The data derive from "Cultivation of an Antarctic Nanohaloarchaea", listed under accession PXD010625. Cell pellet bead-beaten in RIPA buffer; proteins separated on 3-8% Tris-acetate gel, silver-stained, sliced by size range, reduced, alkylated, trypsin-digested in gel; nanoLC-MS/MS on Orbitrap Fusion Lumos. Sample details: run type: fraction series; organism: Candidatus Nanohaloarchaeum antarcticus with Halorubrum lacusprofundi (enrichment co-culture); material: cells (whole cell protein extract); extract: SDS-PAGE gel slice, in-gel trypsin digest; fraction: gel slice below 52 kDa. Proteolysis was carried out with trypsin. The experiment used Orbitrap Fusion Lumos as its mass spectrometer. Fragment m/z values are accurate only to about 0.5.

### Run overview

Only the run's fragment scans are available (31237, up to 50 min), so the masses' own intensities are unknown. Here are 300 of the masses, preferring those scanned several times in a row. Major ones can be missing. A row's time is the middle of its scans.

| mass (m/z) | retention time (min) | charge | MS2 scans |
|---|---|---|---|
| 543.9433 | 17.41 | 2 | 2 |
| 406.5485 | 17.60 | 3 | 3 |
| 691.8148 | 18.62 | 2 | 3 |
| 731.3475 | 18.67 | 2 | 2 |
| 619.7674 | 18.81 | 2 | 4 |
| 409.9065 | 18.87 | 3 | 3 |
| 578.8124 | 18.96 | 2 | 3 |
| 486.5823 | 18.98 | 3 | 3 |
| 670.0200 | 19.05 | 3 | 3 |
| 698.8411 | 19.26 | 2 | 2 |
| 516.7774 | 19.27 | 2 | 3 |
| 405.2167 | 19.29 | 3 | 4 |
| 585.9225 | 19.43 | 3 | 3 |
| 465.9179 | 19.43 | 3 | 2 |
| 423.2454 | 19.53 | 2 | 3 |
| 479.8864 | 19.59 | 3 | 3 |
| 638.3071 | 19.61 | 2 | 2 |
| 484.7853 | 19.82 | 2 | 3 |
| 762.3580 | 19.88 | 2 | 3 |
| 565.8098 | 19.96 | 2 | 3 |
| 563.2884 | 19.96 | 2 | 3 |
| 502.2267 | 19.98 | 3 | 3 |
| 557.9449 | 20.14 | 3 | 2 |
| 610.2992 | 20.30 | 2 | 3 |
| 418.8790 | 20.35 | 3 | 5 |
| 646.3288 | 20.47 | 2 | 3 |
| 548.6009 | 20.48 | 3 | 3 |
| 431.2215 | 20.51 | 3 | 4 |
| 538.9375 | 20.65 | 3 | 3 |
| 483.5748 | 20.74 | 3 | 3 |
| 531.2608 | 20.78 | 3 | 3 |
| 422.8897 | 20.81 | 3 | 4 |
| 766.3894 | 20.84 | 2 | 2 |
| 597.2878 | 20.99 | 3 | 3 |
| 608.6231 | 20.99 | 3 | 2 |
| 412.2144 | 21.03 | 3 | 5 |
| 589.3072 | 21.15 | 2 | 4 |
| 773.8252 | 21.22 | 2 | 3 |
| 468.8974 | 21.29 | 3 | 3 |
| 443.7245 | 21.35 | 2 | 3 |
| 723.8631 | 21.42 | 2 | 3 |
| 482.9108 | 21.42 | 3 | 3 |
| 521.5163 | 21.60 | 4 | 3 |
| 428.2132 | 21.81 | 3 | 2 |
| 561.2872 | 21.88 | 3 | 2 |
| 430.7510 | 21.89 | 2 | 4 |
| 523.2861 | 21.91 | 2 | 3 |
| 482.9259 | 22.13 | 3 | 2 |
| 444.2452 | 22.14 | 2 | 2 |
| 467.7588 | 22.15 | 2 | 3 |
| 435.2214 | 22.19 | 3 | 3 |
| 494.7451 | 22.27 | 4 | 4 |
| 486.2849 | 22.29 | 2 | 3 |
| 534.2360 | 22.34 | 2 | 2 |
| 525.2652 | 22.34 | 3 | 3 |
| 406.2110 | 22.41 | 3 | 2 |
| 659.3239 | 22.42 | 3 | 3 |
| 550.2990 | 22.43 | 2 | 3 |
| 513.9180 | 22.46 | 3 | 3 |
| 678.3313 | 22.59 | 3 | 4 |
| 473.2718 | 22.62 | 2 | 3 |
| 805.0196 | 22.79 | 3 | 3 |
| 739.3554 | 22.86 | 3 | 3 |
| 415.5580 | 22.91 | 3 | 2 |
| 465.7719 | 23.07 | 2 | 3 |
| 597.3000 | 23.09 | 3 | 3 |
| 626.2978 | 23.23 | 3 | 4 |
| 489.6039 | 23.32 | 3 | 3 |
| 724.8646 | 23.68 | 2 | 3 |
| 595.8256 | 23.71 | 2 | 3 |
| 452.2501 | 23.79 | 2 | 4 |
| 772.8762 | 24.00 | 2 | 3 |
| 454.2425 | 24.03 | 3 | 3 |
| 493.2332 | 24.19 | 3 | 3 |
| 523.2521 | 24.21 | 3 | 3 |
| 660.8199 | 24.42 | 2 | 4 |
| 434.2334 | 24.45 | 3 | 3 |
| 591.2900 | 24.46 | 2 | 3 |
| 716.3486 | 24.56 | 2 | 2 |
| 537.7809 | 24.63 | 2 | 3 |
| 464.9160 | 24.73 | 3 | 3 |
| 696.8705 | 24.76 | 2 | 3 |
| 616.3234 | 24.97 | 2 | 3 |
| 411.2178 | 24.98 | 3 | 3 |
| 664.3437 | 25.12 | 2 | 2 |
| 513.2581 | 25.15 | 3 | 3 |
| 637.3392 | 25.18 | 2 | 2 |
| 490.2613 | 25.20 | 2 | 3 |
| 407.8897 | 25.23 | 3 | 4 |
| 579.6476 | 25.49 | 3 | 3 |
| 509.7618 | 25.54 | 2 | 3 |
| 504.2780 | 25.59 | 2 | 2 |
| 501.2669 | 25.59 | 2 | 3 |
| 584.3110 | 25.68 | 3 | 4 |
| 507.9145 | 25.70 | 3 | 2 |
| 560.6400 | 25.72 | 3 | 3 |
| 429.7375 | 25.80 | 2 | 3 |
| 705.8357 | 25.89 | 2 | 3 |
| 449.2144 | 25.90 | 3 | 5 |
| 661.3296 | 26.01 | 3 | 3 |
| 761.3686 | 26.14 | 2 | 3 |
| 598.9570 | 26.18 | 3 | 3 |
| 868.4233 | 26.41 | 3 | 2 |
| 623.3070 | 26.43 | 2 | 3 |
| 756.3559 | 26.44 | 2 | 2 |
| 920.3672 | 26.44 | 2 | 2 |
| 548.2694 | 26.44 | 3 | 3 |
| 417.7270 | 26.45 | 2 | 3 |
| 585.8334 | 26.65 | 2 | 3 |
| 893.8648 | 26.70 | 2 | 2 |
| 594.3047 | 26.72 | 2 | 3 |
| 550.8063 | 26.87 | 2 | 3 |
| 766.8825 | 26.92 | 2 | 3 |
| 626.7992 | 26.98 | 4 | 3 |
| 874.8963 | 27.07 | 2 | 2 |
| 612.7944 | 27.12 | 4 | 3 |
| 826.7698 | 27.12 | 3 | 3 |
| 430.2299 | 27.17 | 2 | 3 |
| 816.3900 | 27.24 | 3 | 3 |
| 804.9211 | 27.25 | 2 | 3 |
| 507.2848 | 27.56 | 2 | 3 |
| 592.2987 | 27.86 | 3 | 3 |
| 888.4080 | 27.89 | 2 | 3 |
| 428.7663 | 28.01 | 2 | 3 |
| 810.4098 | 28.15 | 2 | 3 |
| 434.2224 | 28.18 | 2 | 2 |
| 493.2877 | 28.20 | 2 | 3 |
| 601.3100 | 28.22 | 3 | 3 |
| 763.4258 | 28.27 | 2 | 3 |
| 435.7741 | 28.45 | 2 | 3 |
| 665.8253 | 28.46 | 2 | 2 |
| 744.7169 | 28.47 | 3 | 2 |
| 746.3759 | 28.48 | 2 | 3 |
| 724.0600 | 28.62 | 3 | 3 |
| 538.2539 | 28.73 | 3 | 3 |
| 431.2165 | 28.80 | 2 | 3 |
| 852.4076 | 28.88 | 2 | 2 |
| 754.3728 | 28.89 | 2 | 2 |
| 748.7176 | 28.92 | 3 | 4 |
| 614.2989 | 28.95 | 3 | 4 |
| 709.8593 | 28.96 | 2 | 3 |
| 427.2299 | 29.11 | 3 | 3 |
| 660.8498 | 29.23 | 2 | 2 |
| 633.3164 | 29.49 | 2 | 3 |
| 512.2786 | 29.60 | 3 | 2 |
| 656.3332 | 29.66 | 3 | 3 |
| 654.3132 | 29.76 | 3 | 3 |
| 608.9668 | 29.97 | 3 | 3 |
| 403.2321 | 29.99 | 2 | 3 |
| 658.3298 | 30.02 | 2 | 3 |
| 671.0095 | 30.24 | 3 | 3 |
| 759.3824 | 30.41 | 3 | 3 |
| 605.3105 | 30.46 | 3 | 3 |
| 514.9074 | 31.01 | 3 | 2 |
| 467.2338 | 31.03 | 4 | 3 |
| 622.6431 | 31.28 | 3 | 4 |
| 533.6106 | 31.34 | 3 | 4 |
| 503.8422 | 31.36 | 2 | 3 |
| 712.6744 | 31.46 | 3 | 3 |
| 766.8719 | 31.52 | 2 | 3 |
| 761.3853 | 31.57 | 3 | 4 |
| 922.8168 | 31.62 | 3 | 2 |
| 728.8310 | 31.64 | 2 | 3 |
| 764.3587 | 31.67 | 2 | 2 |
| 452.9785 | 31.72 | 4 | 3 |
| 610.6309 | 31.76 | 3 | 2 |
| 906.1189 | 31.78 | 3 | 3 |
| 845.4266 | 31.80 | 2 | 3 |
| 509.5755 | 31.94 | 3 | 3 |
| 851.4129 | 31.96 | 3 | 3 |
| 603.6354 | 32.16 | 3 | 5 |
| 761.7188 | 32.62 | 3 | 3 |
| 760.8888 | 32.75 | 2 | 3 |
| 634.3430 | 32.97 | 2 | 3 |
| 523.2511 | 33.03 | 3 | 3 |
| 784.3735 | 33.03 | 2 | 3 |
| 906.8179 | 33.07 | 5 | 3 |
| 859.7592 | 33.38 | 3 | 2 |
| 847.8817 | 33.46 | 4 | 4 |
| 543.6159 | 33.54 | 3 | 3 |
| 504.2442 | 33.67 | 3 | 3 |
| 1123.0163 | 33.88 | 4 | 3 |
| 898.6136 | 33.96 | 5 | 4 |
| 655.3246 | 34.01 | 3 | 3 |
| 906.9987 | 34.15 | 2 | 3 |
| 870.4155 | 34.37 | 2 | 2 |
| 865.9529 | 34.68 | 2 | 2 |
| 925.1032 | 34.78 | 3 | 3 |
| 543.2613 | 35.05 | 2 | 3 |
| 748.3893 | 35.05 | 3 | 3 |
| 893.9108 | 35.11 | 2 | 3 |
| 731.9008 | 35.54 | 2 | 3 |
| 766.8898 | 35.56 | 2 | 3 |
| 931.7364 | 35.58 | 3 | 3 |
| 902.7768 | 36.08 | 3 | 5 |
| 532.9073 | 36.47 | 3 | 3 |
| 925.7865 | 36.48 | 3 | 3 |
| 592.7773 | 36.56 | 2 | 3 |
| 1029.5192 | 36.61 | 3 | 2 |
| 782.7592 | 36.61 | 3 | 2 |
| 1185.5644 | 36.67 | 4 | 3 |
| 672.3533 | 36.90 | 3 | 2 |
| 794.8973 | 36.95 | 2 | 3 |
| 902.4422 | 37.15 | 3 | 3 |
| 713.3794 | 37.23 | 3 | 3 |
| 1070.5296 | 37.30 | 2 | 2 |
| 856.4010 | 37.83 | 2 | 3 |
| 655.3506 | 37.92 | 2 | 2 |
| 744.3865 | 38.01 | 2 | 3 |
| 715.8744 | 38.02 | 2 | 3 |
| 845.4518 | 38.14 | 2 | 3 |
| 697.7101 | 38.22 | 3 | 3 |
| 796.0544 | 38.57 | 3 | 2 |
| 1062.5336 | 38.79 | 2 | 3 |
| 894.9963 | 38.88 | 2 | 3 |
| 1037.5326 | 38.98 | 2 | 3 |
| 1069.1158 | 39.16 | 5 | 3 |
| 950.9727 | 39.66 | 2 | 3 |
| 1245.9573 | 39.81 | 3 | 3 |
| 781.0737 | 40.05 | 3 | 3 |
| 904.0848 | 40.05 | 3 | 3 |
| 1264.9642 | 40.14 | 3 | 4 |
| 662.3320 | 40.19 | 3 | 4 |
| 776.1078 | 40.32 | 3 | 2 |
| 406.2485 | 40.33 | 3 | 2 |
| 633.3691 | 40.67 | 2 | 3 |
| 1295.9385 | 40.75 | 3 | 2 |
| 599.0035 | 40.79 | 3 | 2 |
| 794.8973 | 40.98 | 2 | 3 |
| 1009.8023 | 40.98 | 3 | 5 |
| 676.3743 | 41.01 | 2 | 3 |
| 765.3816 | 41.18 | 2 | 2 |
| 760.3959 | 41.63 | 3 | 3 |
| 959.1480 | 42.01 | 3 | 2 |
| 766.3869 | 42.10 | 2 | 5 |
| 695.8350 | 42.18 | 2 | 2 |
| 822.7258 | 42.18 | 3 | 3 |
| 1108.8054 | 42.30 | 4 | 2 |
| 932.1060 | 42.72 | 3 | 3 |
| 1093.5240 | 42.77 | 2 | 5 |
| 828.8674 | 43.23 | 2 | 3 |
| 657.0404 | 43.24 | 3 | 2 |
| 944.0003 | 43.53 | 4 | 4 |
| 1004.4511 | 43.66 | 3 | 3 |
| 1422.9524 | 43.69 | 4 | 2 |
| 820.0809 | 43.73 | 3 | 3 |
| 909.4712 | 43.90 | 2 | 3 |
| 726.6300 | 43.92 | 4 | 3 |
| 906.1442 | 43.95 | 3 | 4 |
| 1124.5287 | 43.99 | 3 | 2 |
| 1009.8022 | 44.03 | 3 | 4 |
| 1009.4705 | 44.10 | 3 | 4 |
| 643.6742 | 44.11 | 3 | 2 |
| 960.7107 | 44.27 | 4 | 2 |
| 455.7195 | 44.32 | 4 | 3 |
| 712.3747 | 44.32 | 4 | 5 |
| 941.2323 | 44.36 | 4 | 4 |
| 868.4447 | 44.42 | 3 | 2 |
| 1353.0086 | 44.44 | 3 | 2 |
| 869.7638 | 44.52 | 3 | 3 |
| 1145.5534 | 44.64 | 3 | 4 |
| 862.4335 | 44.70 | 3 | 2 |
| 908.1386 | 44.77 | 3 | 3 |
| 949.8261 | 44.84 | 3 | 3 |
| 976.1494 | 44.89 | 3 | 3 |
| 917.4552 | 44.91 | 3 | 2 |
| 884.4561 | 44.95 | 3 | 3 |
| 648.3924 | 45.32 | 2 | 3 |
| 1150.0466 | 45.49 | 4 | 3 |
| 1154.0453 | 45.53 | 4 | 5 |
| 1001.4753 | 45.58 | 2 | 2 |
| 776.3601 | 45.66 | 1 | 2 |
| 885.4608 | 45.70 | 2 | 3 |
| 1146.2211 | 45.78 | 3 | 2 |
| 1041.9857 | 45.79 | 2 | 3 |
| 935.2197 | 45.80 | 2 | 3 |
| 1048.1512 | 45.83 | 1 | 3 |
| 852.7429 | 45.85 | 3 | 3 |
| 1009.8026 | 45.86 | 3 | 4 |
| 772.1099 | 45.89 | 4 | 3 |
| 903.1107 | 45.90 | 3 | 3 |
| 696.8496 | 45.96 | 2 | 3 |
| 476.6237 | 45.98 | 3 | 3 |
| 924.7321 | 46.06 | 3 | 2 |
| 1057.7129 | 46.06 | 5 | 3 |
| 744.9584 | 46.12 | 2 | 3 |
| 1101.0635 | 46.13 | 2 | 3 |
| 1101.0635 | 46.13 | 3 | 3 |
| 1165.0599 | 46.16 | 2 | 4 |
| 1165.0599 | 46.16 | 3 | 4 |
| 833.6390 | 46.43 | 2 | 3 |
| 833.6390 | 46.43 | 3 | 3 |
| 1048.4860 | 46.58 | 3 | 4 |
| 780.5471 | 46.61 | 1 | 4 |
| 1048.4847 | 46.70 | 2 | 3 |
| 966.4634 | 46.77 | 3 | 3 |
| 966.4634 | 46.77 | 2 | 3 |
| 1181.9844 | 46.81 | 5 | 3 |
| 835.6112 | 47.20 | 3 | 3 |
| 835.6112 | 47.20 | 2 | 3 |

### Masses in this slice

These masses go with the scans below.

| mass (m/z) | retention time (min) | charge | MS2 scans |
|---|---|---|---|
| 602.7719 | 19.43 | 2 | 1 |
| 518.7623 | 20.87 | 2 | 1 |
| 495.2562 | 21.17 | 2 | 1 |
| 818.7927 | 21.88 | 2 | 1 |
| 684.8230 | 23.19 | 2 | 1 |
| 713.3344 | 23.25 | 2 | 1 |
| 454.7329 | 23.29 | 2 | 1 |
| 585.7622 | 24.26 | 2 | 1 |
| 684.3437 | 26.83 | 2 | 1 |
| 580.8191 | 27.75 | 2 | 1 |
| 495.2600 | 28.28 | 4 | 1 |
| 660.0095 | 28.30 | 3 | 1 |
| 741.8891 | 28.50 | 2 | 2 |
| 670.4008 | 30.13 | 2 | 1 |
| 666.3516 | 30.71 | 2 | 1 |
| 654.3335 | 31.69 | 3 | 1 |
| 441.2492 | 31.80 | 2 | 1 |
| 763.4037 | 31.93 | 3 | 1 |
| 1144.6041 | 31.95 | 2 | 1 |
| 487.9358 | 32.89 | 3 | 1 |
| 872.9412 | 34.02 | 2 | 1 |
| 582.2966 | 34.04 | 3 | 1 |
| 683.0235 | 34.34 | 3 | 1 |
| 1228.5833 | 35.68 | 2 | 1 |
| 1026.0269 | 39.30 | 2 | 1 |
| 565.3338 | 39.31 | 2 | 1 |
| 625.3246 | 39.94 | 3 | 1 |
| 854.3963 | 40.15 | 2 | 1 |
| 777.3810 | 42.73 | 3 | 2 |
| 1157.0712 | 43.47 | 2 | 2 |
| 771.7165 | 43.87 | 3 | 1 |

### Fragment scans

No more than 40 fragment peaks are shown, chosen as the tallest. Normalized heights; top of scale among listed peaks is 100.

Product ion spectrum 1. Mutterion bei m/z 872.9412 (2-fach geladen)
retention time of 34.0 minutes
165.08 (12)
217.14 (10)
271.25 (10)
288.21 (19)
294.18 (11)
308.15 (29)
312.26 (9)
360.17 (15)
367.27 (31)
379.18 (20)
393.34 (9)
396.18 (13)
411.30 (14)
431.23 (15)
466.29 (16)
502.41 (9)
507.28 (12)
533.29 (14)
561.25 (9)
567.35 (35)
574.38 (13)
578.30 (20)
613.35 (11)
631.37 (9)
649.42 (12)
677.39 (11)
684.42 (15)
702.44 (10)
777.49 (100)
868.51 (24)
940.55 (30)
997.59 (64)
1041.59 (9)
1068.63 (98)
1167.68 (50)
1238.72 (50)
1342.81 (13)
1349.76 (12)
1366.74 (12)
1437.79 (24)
Annotated peaks:
  367.27 y3
  466.29 y4
  567.35 y5
  777.49 y7
  940.55 y8
  997.59 y9
  1068.63 y10
  1167.68 y11
  1238.72 y12
  1366.74 y13
  1437.79 y14
  308.15 b2
  379.18 b3
  507.28 b4
  578.30 b5
  677.39 b6
  1349.76 y13-NH3
  561.25 b5-NH3
  649.42 a6
Likeliest peptide: FC[Carbamidomethyl]AQAVAGYPITVYGK (secure, 99%)

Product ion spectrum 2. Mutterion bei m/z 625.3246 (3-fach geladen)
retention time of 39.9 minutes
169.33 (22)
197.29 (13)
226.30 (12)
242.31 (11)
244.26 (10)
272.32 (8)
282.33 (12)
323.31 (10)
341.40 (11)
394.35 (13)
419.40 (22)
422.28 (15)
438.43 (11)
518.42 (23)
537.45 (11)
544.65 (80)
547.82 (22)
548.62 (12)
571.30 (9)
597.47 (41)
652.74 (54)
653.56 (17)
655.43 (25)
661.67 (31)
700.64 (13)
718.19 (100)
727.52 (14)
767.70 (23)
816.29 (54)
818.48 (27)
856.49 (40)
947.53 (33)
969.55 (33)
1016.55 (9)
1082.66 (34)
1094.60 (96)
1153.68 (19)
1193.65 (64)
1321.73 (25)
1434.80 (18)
Annotated peaks:
  272.32 y2
  419.40 y3
  518.42 y4
  655.43 y5
  818.48 y6
  947.53 y7
  1094.60 y8
  547.82 y8(2+)
  1193.65 y9
  597.47 y9(2+)
  1321.73 y10
  661.67 y10(2+)
  1434.80 y11
  718.19 y11(2+)
  767.70 y12(2+)
  816.29 y13(2+)
  544.65 y13(3+)
  244.26 b2
  341.40 b6(2+)
  422.28 b4-H2O
Likeliest peptide: ENPVLQVFEYHVFPR (secure, 99%)

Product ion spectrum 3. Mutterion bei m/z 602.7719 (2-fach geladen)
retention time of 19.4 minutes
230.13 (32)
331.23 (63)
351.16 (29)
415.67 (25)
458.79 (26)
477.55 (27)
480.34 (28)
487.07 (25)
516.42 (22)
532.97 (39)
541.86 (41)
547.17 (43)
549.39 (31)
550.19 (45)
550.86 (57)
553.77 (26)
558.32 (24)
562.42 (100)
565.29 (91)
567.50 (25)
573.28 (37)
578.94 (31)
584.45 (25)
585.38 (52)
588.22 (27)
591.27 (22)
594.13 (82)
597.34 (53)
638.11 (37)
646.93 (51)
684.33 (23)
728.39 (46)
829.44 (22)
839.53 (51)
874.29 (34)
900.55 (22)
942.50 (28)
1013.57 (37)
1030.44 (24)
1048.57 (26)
Annotated peaks:
  331.23 y2
  351.16 y6(2+)
  415.67 y7(2+)
  480.34 y8(2+)
  591.27 b5
  874.29 b8
  1030.44 b9
  684.33 y6-NH3
  942.50 y8-NH3
  487.07 b4-NH3
  594.13 p-H2O(2+)
Likeliest peptide: MNEESPADRR (secure, 98%)

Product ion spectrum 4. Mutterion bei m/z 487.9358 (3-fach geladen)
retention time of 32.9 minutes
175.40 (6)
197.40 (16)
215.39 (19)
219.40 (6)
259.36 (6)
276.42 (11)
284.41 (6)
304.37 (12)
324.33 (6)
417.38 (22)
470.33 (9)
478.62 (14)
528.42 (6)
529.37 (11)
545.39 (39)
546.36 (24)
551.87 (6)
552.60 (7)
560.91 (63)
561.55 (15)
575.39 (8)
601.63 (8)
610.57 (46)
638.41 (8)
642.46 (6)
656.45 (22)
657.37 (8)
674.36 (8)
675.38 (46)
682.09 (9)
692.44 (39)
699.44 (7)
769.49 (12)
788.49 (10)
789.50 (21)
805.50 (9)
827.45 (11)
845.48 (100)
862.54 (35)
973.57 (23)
Annotated peaks:
  304.37 y2
  417.38 y3
  546.36 y4
  675.38 y5
  788.49 y6
  845.48 y7
  973.57 y8
  560.91 y9(2+)
  610.57 y10(2+)
  674.36 b6
  528.42 y4-H2O
  529.37 y4-NH3
  827.45 y7-H2O
  551.87 y9-H2O(2+)
  601.63 y10-H2O(2+)
  324.33 b3-H2O
  656.45 b6-H2O
  769.49 b7-H2O
Likeliest peptide: EIVFKGIEEIER (secure, 99%)

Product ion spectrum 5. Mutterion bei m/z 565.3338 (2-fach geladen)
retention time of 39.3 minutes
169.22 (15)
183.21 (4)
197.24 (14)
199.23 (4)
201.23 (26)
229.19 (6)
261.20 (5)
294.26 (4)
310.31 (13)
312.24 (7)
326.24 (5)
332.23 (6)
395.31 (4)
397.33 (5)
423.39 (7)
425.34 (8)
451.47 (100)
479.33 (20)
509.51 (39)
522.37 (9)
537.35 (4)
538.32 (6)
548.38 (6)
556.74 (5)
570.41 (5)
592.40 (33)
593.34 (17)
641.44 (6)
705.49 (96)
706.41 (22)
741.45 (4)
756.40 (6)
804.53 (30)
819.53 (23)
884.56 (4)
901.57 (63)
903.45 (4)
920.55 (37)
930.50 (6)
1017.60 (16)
Annotated peaks:
  261.20 y2
  332.23 y3
  479.33 y4
  592.40 y5
  705.49 y6
  804.53 y7
  901.57 y8
  451.47 y8(2+)
  229.19 b2
  326.24 b3
  425.34 b4
  538.32 b5
  884.56 y8-NH3
  201.23 a2
  397.33 a4
  706.41 y6+i
Likeliest peptide: DLPVLIFANK (secure, 99%)

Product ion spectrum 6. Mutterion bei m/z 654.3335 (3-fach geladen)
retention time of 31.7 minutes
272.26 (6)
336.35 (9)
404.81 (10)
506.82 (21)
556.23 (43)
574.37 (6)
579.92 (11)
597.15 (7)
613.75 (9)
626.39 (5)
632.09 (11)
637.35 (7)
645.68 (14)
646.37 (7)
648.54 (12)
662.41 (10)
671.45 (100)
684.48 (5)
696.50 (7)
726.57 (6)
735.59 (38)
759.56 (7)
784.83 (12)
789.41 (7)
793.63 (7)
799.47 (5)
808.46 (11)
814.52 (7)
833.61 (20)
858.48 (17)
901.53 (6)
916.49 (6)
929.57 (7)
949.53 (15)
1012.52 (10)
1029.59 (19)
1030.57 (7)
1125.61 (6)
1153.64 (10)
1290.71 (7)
Annotated peaks:
  574.37 y5
  336.35 y6(2+)
  808.46 y7
  404.81 y7(2+)
  1012.52 y9
  506.82 y9(2+)
  613.75 y11(2+)
  735.59 y13(2+)
  784.83 y14(2+)
  833.61 y15(2+)
  556.23 y15(3+)
  579.92 y16(3+)
  949.53 b9
  1153.64 b11
  1290.71 b12
  645.68 b12(2+)
  662.41 y12-H2O(2+)
  726.57 y13-H2O(2+)
  916.49 y17-H2O(2+)
  671.45 y6 or y12(2+)
  648.54 p-H2O(3+)
Likeliest peptide: [Gln->pyro-Glu]-QIAPVKDVDGFHPENVGR (probable, 90%)

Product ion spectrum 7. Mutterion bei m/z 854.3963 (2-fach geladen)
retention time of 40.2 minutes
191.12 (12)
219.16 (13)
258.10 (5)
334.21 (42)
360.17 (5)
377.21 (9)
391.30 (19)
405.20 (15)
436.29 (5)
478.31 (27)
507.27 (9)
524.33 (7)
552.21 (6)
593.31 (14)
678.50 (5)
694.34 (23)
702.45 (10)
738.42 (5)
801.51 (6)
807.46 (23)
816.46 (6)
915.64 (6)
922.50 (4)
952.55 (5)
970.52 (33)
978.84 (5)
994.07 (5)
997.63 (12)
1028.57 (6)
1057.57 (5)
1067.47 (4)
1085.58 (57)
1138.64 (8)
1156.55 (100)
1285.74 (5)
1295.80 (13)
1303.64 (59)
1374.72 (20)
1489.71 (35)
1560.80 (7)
Annotated peaks:
  391.30 y3
  478.31 y4
  593.31 y5
  694.34 y6
  807.46 y7
  970.52 y8
  1085.58 y9
  1156.55 y10
  1303.64 y11
  1374.72 y12
  1489.71 y13
  1560.80 y14
  219.16 b2
  334.21 b3
  405.20 b4
  552.21 b5
  738.42 b7
  952.55 y8-H2O
  1067.47 y9-H2O
  1138.64 y10-H2O
  1285.74 y11-H2O
  191.12 a2
  377.21 a4
  524.33 a5
Likeliest peptide: FADAFADYLTDSPFK (secure, 99%)

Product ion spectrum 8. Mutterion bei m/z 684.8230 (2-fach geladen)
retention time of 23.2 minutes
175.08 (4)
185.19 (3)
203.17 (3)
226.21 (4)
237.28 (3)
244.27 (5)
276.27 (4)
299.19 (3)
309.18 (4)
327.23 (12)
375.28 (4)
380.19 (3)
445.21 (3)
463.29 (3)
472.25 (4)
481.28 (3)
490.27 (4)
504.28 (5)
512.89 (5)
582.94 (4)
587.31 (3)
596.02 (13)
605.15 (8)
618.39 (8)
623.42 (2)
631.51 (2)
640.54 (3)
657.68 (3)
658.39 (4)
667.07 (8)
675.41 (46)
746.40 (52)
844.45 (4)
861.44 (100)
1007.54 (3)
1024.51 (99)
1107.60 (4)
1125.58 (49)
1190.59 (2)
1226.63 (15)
Annotated peaks:
  175.08 y1
  276.27 y2
  375.28 y3
  504.28 y4
  618.39 y5
  675.41 y6
  746.40 y7
  861.44 y8
  1024.51 y9
  512.89 y9(2+)
  1125.58 y10
  1226.63 y11
  244.27 b3
  623.42 b6
  658.39 y6-NH3
  844.45 y8-NH3
  1007.54 y9-NH3
  1107.60 y10-H2O
  226.21 b3-H2O
  327.23 b4-H2O
  490.27 b5-H2O
Likeliest peptide: AATTYDAGNEVTR (secure, 99%)

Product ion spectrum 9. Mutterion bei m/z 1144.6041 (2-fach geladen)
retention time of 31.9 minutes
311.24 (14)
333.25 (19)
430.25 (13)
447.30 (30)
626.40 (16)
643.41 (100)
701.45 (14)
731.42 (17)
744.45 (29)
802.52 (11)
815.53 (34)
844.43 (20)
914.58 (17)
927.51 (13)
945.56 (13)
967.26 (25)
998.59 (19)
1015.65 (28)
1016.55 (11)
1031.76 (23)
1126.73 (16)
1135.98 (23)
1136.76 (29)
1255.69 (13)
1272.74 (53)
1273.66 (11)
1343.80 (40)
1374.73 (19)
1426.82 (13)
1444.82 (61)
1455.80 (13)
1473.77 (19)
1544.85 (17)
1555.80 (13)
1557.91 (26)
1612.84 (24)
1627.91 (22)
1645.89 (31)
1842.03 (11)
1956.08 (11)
Annotated peaks:
  333.25 y2
  447.30 y3
  643.41 y5
  744.45 y6
  815.53 y7
  914.58 y8
  1015.65 y9
  1272.74 y11
  1343.80 y12
  1444.82 y13
  1557.91 y14
  967.26 y17(2+)
  1031.76 y18(2+)
  731.42 b6
  844.43 b7
  945.56 b8
  1016.55 b9
  1374.73 b12
  1473.77 b13
  1544.85 b14
  1645.89 b15
  1842.03 b17
  1956.08 b18
  430.25 y3-NH3
  626.40 y5-NH3
  1426.82 y13-H2O
  927.51 b8-H2O
  1455.80 b13-H2O
  1627.91 b15-H2O
  998.59 b9-H2O or y9-NH3
  1126.73 b10-H2O or y10-H2O
  1255.69 b11-H2O or y11-NH3
  1135.98 p-H2O(2+)
Likeliest peptide: LLESC[Carbamidomethyl]QLTAKETVATPVNWK (secure, 99%)

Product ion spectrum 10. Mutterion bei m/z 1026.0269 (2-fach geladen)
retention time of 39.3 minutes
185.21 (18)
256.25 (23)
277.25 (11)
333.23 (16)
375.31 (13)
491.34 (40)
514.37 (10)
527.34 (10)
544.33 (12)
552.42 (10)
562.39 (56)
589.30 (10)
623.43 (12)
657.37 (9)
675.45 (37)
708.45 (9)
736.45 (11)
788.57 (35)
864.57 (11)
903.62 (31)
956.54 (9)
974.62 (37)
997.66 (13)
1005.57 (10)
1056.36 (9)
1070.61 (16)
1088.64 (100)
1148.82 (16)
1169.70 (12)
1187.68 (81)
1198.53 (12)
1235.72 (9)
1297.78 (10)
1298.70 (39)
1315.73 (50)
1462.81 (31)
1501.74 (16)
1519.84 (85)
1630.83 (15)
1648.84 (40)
Annotated peaks:
  333.23 y3
  491.34 y5
  562.39 y6
  675.45 y7
  788.57 y8
  903.62 y9
  974.62 y10
  1088.64 y11
  1187.68 y12
  1315.73 y13
  1462.81 y14
  1519.84 y15
  1648.84 y16
  185.21 b2
  256.25 b3
  589.30 b6
  736.45 b7
  864.57 b8
  1148.82 b11
  544.33 y6-H2O
  657.37 y7-H2O
  956.54 y10-H2O
  1070.61 y11-H2O
  1169.70 y12-H2O
  1297.78 y13-H2O
  1298.70 y13-NH3
  1501.74 y15-H2O
  1630.83 y16-H2O
  514.37 b5-H2O
  375.31 a4
  708.45 a7
  1235.72 a12
Likeliest peptide: LAAFEGFQVNADLLAGTDAK (secure, 99%)

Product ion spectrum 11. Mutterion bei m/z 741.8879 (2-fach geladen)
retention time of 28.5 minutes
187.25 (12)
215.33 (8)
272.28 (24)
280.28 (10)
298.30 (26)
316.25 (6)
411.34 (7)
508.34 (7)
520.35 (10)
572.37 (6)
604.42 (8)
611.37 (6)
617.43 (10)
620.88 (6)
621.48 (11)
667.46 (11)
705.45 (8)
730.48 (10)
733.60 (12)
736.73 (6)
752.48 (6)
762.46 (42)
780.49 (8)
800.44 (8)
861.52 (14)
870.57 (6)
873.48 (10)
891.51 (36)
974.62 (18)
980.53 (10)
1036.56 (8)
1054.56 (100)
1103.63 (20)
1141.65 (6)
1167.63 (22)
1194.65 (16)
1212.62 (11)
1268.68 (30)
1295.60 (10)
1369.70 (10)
Annotated peaks:
  604.42 y5
  705.45 y6
  762.46 y7
  891.51 y8
  1054.56 y9
  1167.63 y10
  1268.68 y11
  1369.70 y12
  215.33 b2
  316.25 b3
  873.48 y8-H2O
  1036.56 y9-H2O
  298.30 b3-H2O
  411.34 b4-H2O
  861.52 b8-H2O
  187.25 a2
Likeliest peptide: ITTIYEGTSEIQK (secure, 99%)

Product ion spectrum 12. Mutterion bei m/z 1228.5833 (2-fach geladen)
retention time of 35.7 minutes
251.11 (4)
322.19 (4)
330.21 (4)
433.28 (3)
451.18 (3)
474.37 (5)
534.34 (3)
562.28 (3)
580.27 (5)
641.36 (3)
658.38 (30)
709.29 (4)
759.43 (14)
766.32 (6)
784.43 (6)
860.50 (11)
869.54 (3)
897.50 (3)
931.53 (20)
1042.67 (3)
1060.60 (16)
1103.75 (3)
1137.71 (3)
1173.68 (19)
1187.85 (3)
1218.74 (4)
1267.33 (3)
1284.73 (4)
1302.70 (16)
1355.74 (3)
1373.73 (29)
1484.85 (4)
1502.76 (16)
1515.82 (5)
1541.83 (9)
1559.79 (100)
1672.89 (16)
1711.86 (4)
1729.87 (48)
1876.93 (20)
Annotated peaks:
  474.37 y4
  658.38 y6
  759.43 y7
  860.50 y8
  931.53 y9
  1060.60 y10
  1173.68 y11
  1302.70 y12
  1373.73 y13
  1502.76 y14
  1559.79 y15
  1672.89 y16
  1729.87 y17
  1876.93 y18
  1103.75 y21(2+)
  251.11 b2
  322.19 b3
  451.18 b4
  580.27 b5
  784.43 b7
  897.50 b8
  641.36 y6-NH3
  1042.67 y10-H2O
  1284.73 y12-H2O
  1355.74 y13-H2O
  1484.85 y14-H2O
  1541.83 y15-H2O
  1711.86 y17-H2O
  433.28 b4-H2O
  562.28 b5-H2O
  709.29 b6-H2O
  766.32 b7-H2O
  869.54 a8
Likeliest peptide: SYAEEFGIGEAELEATTPSPTTR (probable, 90%)

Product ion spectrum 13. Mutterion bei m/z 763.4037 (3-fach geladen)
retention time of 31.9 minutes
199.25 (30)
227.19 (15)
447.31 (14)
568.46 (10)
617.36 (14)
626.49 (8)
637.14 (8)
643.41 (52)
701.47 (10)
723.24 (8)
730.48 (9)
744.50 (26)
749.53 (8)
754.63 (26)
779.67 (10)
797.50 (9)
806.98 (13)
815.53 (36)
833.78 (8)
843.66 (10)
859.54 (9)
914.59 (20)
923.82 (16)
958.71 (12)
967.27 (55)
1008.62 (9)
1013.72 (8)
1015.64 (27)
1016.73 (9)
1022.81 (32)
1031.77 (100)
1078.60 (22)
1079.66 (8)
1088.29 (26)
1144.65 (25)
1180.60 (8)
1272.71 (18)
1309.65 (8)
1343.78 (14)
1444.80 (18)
Same neutral mass as scan 9, in a different charge state and at about the same time. Recurring here: that scan's y7, y8, y9, y11, y12, y13, y17(2+) and y18(2+).
Annotated peaks:
  447.31 y3
  643.41 y5
  744.50 y6
  815.53 y7
  914.59 y8
  1015.64 y9
  1272.71 y11
  637.14 y11(2+)
  1343.78 y12
  1444.80 y13
  723.24 y13(2+)
  779.67 y14(2+)
  843.66 y15(2+)
  923.82 y16(2+)
  967.27 y17(2+)
  1031.77 y18(2+)
  1088.29 y19(2+)
  227.19 b2
  626.49 y5-NH3
  797.50 y7-H2O
  1022.81 y18-H2O(2+)
  199.25 a2
  1144.65 y10 or b10
  1016.73 y9+i
Likeliest peptide: LLESC[Carbamidomethyl]QLTAKETVATPVNWK (secure, 99%)

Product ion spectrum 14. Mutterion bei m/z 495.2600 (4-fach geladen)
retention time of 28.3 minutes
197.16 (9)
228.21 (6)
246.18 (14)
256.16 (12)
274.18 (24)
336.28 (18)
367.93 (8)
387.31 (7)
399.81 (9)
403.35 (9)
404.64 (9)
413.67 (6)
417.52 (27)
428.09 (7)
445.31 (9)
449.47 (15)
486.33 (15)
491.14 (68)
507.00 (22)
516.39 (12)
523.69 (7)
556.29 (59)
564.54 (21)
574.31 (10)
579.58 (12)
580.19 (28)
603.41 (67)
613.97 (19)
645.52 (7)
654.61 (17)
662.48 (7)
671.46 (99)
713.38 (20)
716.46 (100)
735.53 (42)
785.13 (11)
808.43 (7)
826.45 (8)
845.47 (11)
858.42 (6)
Compared with scan 6, this peptide measures about 17.03 Da heavier. The peaks in common include scan 6's y5, y6(2+), y7, y9(2+), y11(2+), y13(2+) and y14(2+). Moved by the same mass, divided by the ion's charge: scan 6's b12(2+) to 654.61.
Annotated peaks:
  445.31 y4
  574.31 y5
  336.28 y6(2+)
  808.43 y7
  507.00 y9(2+)
  564.54 y10(2+)
  613.97 y11(2+)
  735.53 y13(2+)
  785.13 y14(2+)
  523.69 y14(3+)
  654.61 b12(2+)
  428.09 y4-NH3
  662.48 y12-H2O(2+)
  645.52 b12-H2O(2+)
  556.29 y15(3+) or y5-H2O
  671.46 y6 or y12(2+)
Likeliest peptide: QIAPVKDVDGFHPENVGR (secure, 99%)

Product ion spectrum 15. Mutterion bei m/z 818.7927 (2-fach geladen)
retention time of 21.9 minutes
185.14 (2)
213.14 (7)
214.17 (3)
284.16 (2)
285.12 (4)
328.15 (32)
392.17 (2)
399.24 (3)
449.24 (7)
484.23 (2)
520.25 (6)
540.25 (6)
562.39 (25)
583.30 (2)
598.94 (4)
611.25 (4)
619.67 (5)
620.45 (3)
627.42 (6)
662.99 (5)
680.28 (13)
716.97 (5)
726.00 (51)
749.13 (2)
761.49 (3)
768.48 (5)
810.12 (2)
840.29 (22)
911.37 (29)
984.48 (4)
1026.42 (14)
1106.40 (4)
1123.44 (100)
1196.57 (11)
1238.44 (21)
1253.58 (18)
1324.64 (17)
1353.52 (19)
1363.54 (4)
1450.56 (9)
Annotated peaks:
  392.17 y3
  449.24 y4
  520.25 y5
  680.28 y6
  840.29 y7
  911.37 y8
  1026.42 y9
  1123.44 y10
  562.39 y10(2+)
  1238.44 y11
  619.67 y11(2+)
  1353.52 y12
  1450.56 y13
  726.00 y13(2+)
  761.49 y14(2+)
  284.16 b3
  399.24 b4
  611.25 b6
  1106.40 y10-NH3
  716.97 y13-H2O(2+)
  583.30 a6
Likeliest peptide: DAPDDPDAC[Carbamidomethyl]C[Carbamidomethyl]AGGC[Carbamidomethyl]R (secure, 99%)

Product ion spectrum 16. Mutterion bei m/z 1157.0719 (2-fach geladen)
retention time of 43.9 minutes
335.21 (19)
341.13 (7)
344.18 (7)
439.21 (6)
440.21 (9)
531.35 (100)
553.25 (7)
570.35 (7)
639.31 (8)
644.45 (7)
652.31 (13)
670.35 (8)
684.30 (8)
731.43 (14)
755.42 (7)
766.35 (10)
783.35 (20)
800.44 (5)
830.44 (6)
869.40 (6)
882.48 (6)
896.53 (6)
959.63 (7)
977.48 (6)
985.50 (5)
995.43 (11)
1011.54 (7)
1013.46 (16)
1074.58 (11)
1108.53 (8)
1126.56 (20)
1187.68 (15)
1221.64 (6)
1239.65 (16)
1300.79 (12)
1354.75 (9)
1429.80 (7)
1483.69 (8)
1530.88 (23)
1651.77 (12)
Annotated peaks:
  335.21 y3
  531.35 y5
  644.45 y6
  731.43 y7
  830.44 y8
  959.63 y9
  1074.58 y10
  1187.68 y11
  1300.79 y12
  1429.80 y13
  1530.88 y14
  344.18 b3
  570.35 b5
  684.30 b6
  783.35 b7
  1013.46 b9
  1126.56 b10
  1239.65 b11
  1354.75 b12
  1483.69 b13
  553.25 b5-NH3
  766.35 b7-NH3
  995.43 b9-H2O
  1108.53 b10-H2O
  1221.64 b11-H2O
  1651.77 b15-H2O
  755.42 a7
  985.50 a9
Likeliest peptide: MPDPENVTEIIDEVSIPVMGK (secure, 99%)

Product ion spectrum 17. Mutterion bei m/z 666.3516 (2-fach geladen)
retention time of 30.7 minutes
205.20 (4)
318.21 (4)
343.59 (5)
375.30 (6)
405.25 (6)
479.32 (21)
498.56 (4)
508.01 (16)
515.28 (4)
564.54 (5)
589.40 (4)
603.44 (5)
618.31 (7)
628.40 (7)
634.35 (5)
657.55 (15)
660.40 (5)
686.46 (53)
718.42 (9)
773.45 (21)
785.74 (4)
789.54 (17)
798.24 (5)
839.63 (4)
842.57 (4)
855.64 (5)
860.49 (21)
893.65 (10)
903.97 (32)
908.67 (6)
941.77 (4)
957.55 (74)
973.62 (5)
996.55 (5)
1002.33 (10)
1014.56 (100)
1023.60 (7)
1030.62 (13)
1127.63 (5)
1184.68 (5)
Annotated peaks:
  405.25 y3
  589.40 y5
  686.46 y6
  773.45 y7
  860.49 y8
  957.55 y9
  479.32 y9(2+)
  1014.56 y10
  508.01 y10(2+)
  1127.63 y11
  564.54 y11(2+)
  1184.68 y12
  205.20 b2
  318.21 b3
  375.30 b4
  842.57 y8-H2O
  996.55 y10-H2O
  628.40 b7-H2O
  618.31 a7
  657.55 p-H2O(2+)
Likeliest peptide: FGIGPSSPAITER (secure, 99%)

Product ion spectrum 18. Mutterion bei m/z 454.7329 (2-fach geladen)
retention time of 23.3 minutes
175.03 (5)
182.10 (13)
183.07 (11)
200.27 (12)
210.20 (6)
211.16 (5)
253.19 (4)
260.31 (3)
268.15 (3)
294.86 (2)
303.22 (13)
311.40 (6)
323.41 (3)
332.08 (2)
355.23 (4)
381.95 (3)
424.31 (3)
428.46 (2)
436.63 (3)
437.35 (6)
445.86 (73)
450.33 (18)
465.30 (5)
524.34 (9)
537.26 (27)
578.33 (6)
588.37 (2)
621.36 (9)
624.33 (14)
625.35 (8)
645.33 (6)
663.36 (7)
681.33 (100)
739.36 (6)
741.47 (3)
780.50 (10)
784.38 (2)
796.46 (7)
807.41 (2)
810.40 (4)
Annotated peaks:
  175.03 y1
  303.22 y3
  450.33 y4
  537.26 y5
  624.33 y6
  681.33 y7
  780.50 y8
  210.20 b2-H2O
  268.15 b3-NH3
  355.23 b4-NH3
  588.37 b6-H2O
  645.33 b7-H2O
  200.27 a2
  578.33 a6
  445.86 p-H2O(2+)
Likeliest peptide: QVGSSFGAR (secure, 99%)

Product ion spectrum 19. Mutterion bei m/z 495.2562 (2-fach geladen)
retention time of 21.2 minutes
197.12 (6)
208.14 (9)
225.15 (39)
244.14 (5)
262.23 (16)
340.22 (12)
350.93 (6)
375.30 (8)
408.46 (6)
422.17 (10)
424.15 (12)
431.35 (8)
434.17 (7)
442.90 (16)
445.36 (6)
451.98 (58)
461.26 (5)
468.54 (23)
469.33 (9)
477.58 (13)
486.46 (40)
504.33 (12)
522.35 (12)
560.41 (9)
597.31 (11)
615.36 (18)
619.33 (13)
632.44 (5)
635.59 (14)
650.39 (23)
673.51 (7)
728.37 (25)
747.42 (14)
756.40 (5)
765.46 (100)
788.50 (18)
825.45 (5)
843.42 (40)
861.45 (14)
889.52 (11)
Annotated peaks:
  262.23 y2
  375.30 y3
  522.35 y4
  650.39 y5
  765.46 y6
  451.98 y7(2+)
  225.15 b2
  340.22 b3
  615.36 b5
  728.37 b6
  843.42 b7
  244.14 y2-H2O
  504.33 y4-H2O
  632.44 y5-H2O
  747.42 y6-H2O
  442.90 y7-H2O(2+)
  208.14 b2-NH3
  597.31 b5-H2O
  825.45 b7-H2O
  197.12 a2
  486.46 p-H2O(2+)
Likeliest peptide: SHDKFLDK (secure, 99%)

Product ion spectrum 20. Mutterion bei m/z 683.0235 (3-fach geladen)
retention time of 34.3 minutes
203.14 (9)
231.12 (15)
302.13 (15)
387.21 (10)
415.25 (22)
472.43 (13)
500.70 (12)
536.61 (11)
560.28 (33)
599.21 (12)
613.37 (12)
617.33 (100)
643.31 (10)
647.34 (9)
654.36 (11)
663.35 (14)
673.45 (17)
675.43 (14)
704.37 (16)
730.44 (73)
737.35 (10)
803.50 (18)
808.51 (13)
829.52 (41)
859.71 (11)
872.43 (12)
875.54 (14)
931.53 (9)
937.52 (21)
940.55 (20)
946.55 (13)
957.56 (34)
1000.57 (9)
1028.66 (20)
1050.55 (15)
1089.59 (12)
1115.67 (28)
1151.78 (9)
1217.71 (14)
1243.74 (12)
Annotated peaks:
  560.28 y5
  617.33 y6
  730.44 y7
  829.52 y8
  957.56 y9
  1028.66 y10
  1115.67 y11
  1243.74 y12
  231.12 b2
  302.13 b3
  415.25 b4
  647.34 b6
  704.37 b7
  803.50 b8
  931.53 b9
  1089.59 b11
  1217.71 b12
  940.55 y9-NH3
  613.37 y12-H2O(2+)
  1000.57 b10-H2O
  203.14 a2
Likeliest peptide: VMAIMTGVQSAQVLGPSTQK as its M+1 isotope (favoured, 70%); VMAIMTGVQ[Deamidated]SAQVLGPSTQK (outside chance, 10%); VMAIMTGVQSAQ[Deamidated]VLGPSTQK (outside chance, 5%)
Either deamidation, or the instrument picked a heavier isotope.

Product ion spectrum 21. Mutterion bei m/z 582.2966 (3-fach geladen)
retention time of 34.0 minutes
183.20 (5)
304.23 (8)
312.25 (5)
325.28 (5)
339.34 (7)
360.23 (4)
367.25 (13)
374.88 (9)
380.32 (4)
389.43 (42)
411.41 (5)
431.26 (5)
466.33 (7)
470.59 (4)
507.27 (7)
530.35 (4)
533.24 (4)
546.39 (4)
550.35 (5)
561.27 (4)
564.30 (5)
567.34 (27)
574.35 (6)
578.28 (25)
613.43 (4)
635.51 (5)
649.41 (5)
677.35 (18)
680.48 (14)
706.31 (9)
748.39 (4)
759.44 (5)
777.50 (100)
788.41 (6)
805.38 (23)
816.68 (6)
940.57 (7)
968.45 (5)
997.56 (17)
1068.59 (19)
The same neutral mass as scan 1, at another charge and at about the same time. Recurring here: that scan's b6, y3, y4, y5, y7, y8, y9 and y10.
Annotated peaks:
  367.25 y3
  466.33 y4
  567.34 y5
  680.48 y6
  777.50 y7
  389.43 y7(2+)
  940.57 y8
  997.56 y9
  1068.59 y10
  507.27 b4
  578.28 b5
  677.35 b6
  748.39 b7
  374.88 b7(2+)
  805.38 b8
  968.45 b9
  533.24 b10(2+)
  759.44 y7-H2O
  561.27 b5-NH3
  788.41 b8-NH3
Likeliest peptide: FC[Carbamidomethyl]AQAVAGYPITVYGK (secure, 99%)

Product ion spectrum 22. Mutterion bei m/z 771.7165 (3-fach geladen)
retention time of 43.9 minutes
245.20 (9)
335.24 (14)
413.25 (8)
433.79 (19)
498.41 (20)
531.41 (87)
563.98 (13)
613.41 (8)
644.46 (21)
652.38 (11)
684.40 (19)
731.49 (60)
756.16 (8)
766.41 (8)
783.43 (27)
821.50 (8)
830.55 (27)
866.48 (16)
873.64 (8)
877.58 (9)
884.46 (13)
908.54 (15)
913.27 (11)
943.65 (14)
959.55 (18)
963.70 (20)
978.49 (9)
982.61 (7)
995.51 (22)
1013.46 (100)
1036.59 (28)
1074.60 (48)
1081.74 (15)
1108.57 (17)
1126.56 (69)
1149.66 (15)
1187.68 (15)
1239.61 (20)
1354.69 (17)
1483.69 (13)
Same neutral mass as scan 16, in a different charge state and at about the same time. Shared peaks include scan 16's y3, y5, y6, y7, y8, y9, y10 and y11.
Annotated peaks:
  335.24 y3
  531.41 y5
  644.46 y6
  731.49 y7
  830.55 y8
  959.55 y9
  1074.60 y10
  1187.68 y11
  684.40 b6
  783.43 b7
  884.46 b8
  1013.46 b9
  1126.56 b10
  563.98 b10(2+)
  1239.61 b11
  1354.69 b12
  1483.69 b13
  866.48 b8-H2O
  995.51 b9-H2O
  1108.57 b10-H2O
  413.25 a4
  766.41 b7-NH3 or y14(2+)
Likeliest peptide: MPDPENVTEIIDEVSIPVMGK (secure, 99%)

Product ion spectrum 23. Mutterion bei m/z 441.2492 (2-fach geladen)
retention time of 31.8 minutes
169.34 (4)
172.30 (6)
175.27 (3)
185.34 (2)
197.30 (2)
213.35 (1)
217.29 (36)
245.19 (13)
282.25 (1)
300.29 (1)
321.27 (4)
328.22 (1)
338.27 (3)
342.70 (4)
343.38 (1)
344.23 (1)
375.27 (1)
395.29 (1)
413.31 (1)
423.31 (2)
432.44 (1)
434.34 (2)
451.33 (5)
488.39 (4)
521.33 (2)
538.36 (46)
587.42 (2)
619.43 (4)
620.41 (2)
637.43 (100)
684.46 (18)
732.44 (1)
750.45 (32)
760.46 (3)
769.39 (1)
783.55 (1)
Annotated peaks:
  175.27 y1
  338.27 y2
  451.33 y3
  538.36 y4
  637.43 y5
  750.45 y6
  245.19 b2
  321.27 y2-NH3
  619.43 y5-H2O
  217.29 a2
Likeliest peptide: MLVSLYR (secure, 99%)

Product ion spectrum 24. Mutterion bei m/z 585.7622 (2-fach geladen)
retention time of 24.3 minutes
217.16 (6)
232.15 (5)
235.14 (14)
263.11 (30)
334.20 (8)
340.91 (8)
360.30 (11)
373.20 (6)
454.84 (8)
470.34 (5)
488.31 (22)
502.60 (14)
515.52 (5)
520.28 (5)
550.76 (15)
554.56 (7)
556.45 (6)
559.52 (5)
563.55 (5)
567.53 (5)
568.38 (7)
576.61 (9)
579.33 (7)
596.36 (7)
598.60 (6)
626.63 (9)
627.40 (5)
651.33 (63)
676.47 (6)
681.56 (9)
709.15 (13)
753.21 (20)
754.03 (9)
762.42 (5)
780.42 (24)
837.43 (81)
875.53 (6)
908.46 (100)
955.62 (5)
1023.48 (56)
Annotated peaks:
  232.15 y2
  360.30 y3
  488.31 y4
  651.33 y5
  780.42 y6
  837.43 y7
  908.46 y8
  454.84 y8(2+)
  1023.48 y9
  263.11 b2
  334.20 b3
  520.28 b5
  470.34 y4-H2O
  762.42 y6-H2O
  373.20 b4-H2O
  235.14 a2
  576.61 p-H2O(2+)
Likeliest peptide: FDAGEYQQGR (secure, 99%)

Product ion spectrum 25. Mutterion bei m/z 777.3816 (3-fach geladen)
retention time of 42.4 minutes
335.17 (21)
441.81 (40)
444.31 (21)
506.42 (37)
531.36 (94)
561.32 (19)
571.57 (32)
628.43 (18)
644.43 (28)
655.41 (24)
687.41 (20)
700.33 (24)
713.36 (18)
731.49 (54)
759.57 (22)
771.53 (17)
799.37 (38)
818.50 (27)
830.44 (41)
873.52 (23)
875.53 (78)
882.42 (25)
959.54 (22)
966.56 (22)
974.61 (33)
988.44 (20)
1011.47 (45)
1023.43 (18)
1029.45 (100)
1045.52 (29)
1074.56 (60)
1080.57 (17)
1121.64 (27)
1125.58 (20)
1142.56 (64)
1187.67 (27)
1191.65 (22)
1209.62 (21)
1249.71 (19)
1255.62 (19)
Annotated peaks:
  335.17 y3
  531.36 y5
  644.43 y6
  731.49 y7
  830.44 y8
  959.54 y9
  1074.56 y10
  1187.67 y11
  700.33 b6
  799.37 b7
  1029.45 b9
  1142.56 b10
  571.57 b10(2+)
  1255.62 b11
  628.43 b11(2+)
  713.36 y7-H2O
  882.42 b8-H2O
  1011.47 b9-H2O
Likeliest peptide: M[Oxidation]PDPENVTEIIDEVSIPVMGK as its M+1 isotope (probable, 90%)

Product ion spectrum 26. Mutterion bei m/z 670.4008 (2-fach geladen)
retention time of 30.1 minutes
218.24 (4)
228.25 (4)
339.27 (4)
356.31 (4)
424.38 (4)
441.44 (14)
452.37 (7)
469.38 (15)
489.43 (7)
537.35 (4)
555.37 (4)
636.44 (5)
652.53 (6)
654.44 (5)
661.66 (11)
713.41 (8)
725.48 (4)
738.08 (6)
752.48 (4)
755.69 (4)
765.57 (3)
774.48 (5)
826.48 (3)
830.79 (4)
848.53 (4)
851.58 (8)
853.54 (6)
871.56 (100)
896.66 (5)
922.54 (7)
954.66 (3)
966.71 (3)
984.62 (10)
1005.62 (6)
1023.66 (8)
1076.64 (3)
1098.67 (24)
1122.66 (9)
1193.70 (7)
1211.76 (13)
Annotated peaks:
  218.24 y2
  489.43 y5
  774.48 y8
  871.56 y9
  984.62 y10
  1098.67 y11
  1211.76 y12
  356.31 b3
  469.38 b4
  851.58 b8
  922.54 b9
  1023.66 b10
  1122.66 b11
  853.54 y9-H2O
  966.71 y10-H2O
  339.27 b3-NH3
  452.37 b4-NH3
  1005.62 b10-H2O
  441.44 a4
  661.66 p-H2O(2+)
Likeliest peptide: KLNIPLGDATVAK (secure, 99%)

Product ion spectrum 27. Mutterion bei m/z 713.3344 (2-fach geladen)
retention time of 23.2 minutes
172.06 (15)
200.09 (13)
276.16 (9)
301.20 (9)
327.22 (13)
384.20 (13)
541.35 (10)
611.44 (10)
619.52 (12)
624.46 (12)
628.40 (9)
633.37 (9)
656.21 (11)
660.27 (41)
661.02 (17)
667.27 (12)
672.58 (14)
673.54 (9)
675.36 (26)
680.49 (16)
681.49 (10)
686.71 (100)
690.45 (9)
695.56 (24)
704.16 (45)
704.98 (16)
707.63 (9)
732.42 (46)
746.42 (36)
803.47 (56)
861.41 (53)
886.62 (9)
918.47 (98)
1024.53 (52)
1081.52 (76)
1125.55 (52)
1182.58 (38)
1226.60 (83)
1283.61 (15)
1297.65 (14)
Relative to scan 8, the neutral mass is about 57.02 Da heavier. The peaks in common include scan 8's y2, y6, y7, y8, y9, y10 and y11. Shifted by that mass: that scan's b3 to 301.20.
Annotated peaks:
  276.16 y2
  675.36 y6
  746.42 y7
  861.41 y8
  1024.53 y9
  1125.55 y10
  1226.60 y11
  1297.65 y12
  200.09 b2
  301.20 b3
  384.20 b4-H2O
  172.06 a2
  704.16 p-H2O(2+)
Likeliest peptide: [Carbamidomethyl]-AATTYDAGNEVTR (favoured, 80%)

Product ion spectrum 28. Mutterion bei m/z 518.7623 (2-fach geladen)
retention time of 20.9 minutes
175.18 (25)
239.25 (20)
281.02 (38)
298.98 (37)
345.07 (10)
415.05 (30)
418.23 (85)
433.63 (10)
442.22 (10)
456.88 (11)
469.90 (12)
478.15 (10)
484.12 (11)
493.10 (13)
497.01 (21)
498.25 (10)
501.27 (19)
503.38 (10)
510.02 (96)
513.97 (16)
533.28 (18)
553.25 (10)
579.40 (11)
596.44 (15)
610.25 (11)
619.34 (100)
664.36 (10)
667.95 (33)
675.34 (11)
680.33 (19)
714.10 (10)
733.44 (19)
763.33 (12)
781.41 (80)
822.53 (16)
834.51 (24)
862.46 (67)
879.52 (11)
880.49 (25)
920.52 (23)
Annotated peaks:
  175.18 y1
  418.23 y3
  533.28 y4
  680.33 y5
  781.41 y6
  619.34 b5
  733.44 b6
  862.46 b7
  239.25 b2-NH3
  834.51 a7
  510.02 p-H2O(2+)
Likeliest peptide: VRTFDNER (secure, 99%)

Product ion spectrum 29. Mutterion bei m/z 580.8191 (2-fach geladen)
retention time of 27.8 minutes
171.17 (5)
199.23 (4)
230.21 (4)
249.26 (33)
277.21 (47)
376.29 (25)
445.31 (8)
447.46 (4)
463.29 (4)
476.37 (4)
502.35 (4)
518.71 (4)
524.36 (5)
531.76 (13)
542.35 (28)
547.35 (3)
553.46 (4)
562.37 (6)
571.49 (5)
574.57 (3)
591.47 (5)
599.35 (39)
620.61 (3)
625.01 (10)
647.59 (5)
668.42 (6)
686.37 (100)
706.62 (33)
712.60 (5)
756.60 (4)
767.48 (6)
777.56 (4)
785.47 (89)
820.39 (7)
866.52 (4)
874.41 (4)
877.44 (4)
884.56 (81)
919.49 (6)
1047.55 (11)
Annotated peaks:
  445.31 y5
  542.35 y6
  599.35 y7
  686.37 y8
  785.47 y9
  884.56 y10
  1047.55 y11
  277.21 b2
  376.29 b3
  562.37 b5
  668.42 y8-H2O
  767.48 y9-H2O
  866.52 y10-H2O
  249.26 a2
  447.46 a4
  591.47 a6
Likeliest peptide: LYVVSGPPGSGK (secure, 99%)

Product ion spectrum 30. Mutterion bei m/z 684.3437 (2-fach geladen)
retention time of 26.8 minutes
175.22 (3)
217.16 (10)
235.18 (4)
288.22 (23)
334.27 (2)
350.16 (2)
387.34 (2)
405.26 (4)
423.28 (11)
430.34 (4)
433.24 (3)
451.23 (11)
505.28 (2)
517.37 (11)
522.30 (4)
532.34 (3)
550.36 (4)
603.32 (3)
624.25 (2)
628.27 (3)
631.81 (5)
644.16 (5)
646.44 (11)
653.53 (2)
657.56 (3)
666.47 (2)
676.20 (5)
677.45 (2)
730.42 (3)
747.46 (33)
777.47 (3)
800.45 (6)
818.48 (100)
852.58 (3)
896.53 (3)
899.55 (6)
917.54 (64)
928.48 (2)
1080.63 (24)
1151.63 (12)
Annotated peaks:
  175.22 y1
  430.34 y4
  517.37 y5
  646.44 y6
  747.46 y7
  818.48 y8
  917.54 y9
  1080.63 y10
  1151.63 y11
  217.16 b2
  288.22 b3
  451.23 b4
  550.36 b5
  730.42 y7-NH3
  800.45 y8-H2O
  899.55 y9-H2O
  433.24 b4-H2O
  532.34 b5-H2O
  603.32 b6-H2O
  423.28 a4
  522.30 a5
Likeliest peptide: TDAYVATESGVVR (secure, 99%)

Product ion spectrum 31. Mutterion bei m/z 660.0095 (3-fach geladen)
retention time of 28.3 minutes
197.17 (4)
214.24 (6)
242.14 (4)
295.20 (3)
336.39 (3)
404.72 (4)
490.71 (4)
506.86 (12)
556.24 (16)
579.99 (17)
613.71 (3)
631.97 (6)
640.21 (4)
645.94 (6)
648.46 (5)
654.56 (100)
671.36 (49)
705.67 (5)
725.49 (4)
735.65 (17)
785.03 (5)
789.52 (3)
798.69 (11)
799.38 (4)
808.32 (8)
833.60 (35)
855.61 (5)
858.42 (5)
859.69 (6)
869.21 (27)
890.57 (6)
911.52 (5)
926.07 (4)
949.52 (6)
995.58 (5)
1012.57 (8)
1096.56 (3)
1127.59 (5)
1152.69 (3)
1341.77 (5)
Same neutral mass as scan 14, at another charge and at about the same time. Recurring here: that scan's b12(2+), y6(2+), y7, y9(2+), y11(2+), y13(2+) and y14(2+).
Annotated peaks:
  671.36 y6
  336.39 y6(2+)
  808.32 y7
  404.72 y7(2+)
  1012.57 y9
  506.86 y9(2+)
  1127.59 y10
  613.71 y11(2+)
  1341.77 y12
  735.65 y13(2+)
  785.03 y14(2+)
  833.60 y15(2+)
  869.21 y16(2+)
  579.99 y16(3+)
  242.14 b2
  654.56 b12(2+)
  295.20 b3-H2O
  949.52 b9-NH3
  1152.69 b11-H2O
  556.24 y15(3+) or y5-H2O
Likeliest peptide: QIAPVKDVDGFHPENVGR (secure, 99%)

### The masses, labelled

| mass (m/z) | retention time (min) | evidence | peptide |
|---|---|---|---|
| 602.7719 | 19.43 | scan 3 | MNEESPADRR |
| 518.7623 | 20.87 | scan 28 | VRTFDNER |
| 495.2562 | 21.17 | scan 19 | SHDKFLDK |
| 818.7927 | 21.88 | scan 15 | DAPDDPDAC[Carbamidomethyl]C[Carbamidomethyl]AGGC[Carbamidomethyl]R |
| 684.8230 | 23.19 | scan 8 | AATTYDAGNEVTR |
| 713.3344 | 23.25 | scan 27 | [Carbamidomethyl]-AATTYDAGNEVTR (uncertain) |
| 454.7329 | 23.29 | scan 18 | QVGSSFGAR |
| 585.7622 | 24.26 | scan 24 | FDAGEYQQGR |
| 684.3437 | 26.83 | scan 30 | TDAYVATESGVVR |
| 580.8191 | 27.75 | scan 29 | LYVVSGPPGSGK |
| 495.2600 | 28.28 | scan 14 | QIAPVKDVDGFHPENVGR |
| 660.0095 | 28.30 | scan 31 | QIAPVKDVDGFHPENVGR |
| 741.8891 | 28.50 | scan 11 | ITTIYEGTSEIQK |
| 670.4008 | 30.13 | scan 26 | KLNIPLGDATVAK |
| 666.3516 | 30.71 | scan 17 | FGIGPSSPAITER |
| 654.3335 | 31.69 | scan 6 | [Gln->pyro-Glu]-QIAPVKDVDGFHPENVGR |
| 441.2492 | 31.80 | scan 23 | MLVSLYR |
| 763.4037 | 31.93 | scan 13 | LLESC[Carbamidomethyl]QLTAKETVATPVNWK |
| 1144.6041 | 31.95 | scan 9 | LLESC[Carbamidomethyl]QLTAKETVATPVNWK |
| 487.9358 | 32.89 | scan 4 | EIVFKGIEEIER |
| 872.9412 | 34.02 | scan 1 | FC[Carbamidomethyl]AQAVAGYPITVYGK |
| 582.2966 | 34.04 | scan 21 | FC[Carbamidomethyl]AQAVAGYPITVYGK |
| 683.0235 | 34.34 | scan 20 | VMAIMTGVQSAQVLGPSTQK as its M+1 isotope (uncertain) |
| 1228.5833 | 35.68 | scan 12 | SYAEEFGIGEAELEATTPSPTTR |
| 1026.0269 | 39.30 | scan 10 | LAAFEGFQVNADLLAGTDAK |
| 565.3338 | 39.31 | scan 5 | DLPVLIFANK |
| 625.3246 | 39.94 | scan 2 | ENPVLQVFEYHVFPR |
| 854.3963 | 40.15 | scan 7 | FADAFADYLTDSPFK |
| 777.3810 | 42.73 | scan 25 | M[Oxidation]PDPENVTEIIDEVSIPVMGK as its M+1 isotope |
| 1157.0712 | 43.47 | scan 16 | MPDPENVTEIIDEVSIPVMGK |
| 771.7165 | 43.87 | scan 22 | MPDPENVTEIIDEVSIPVMGK |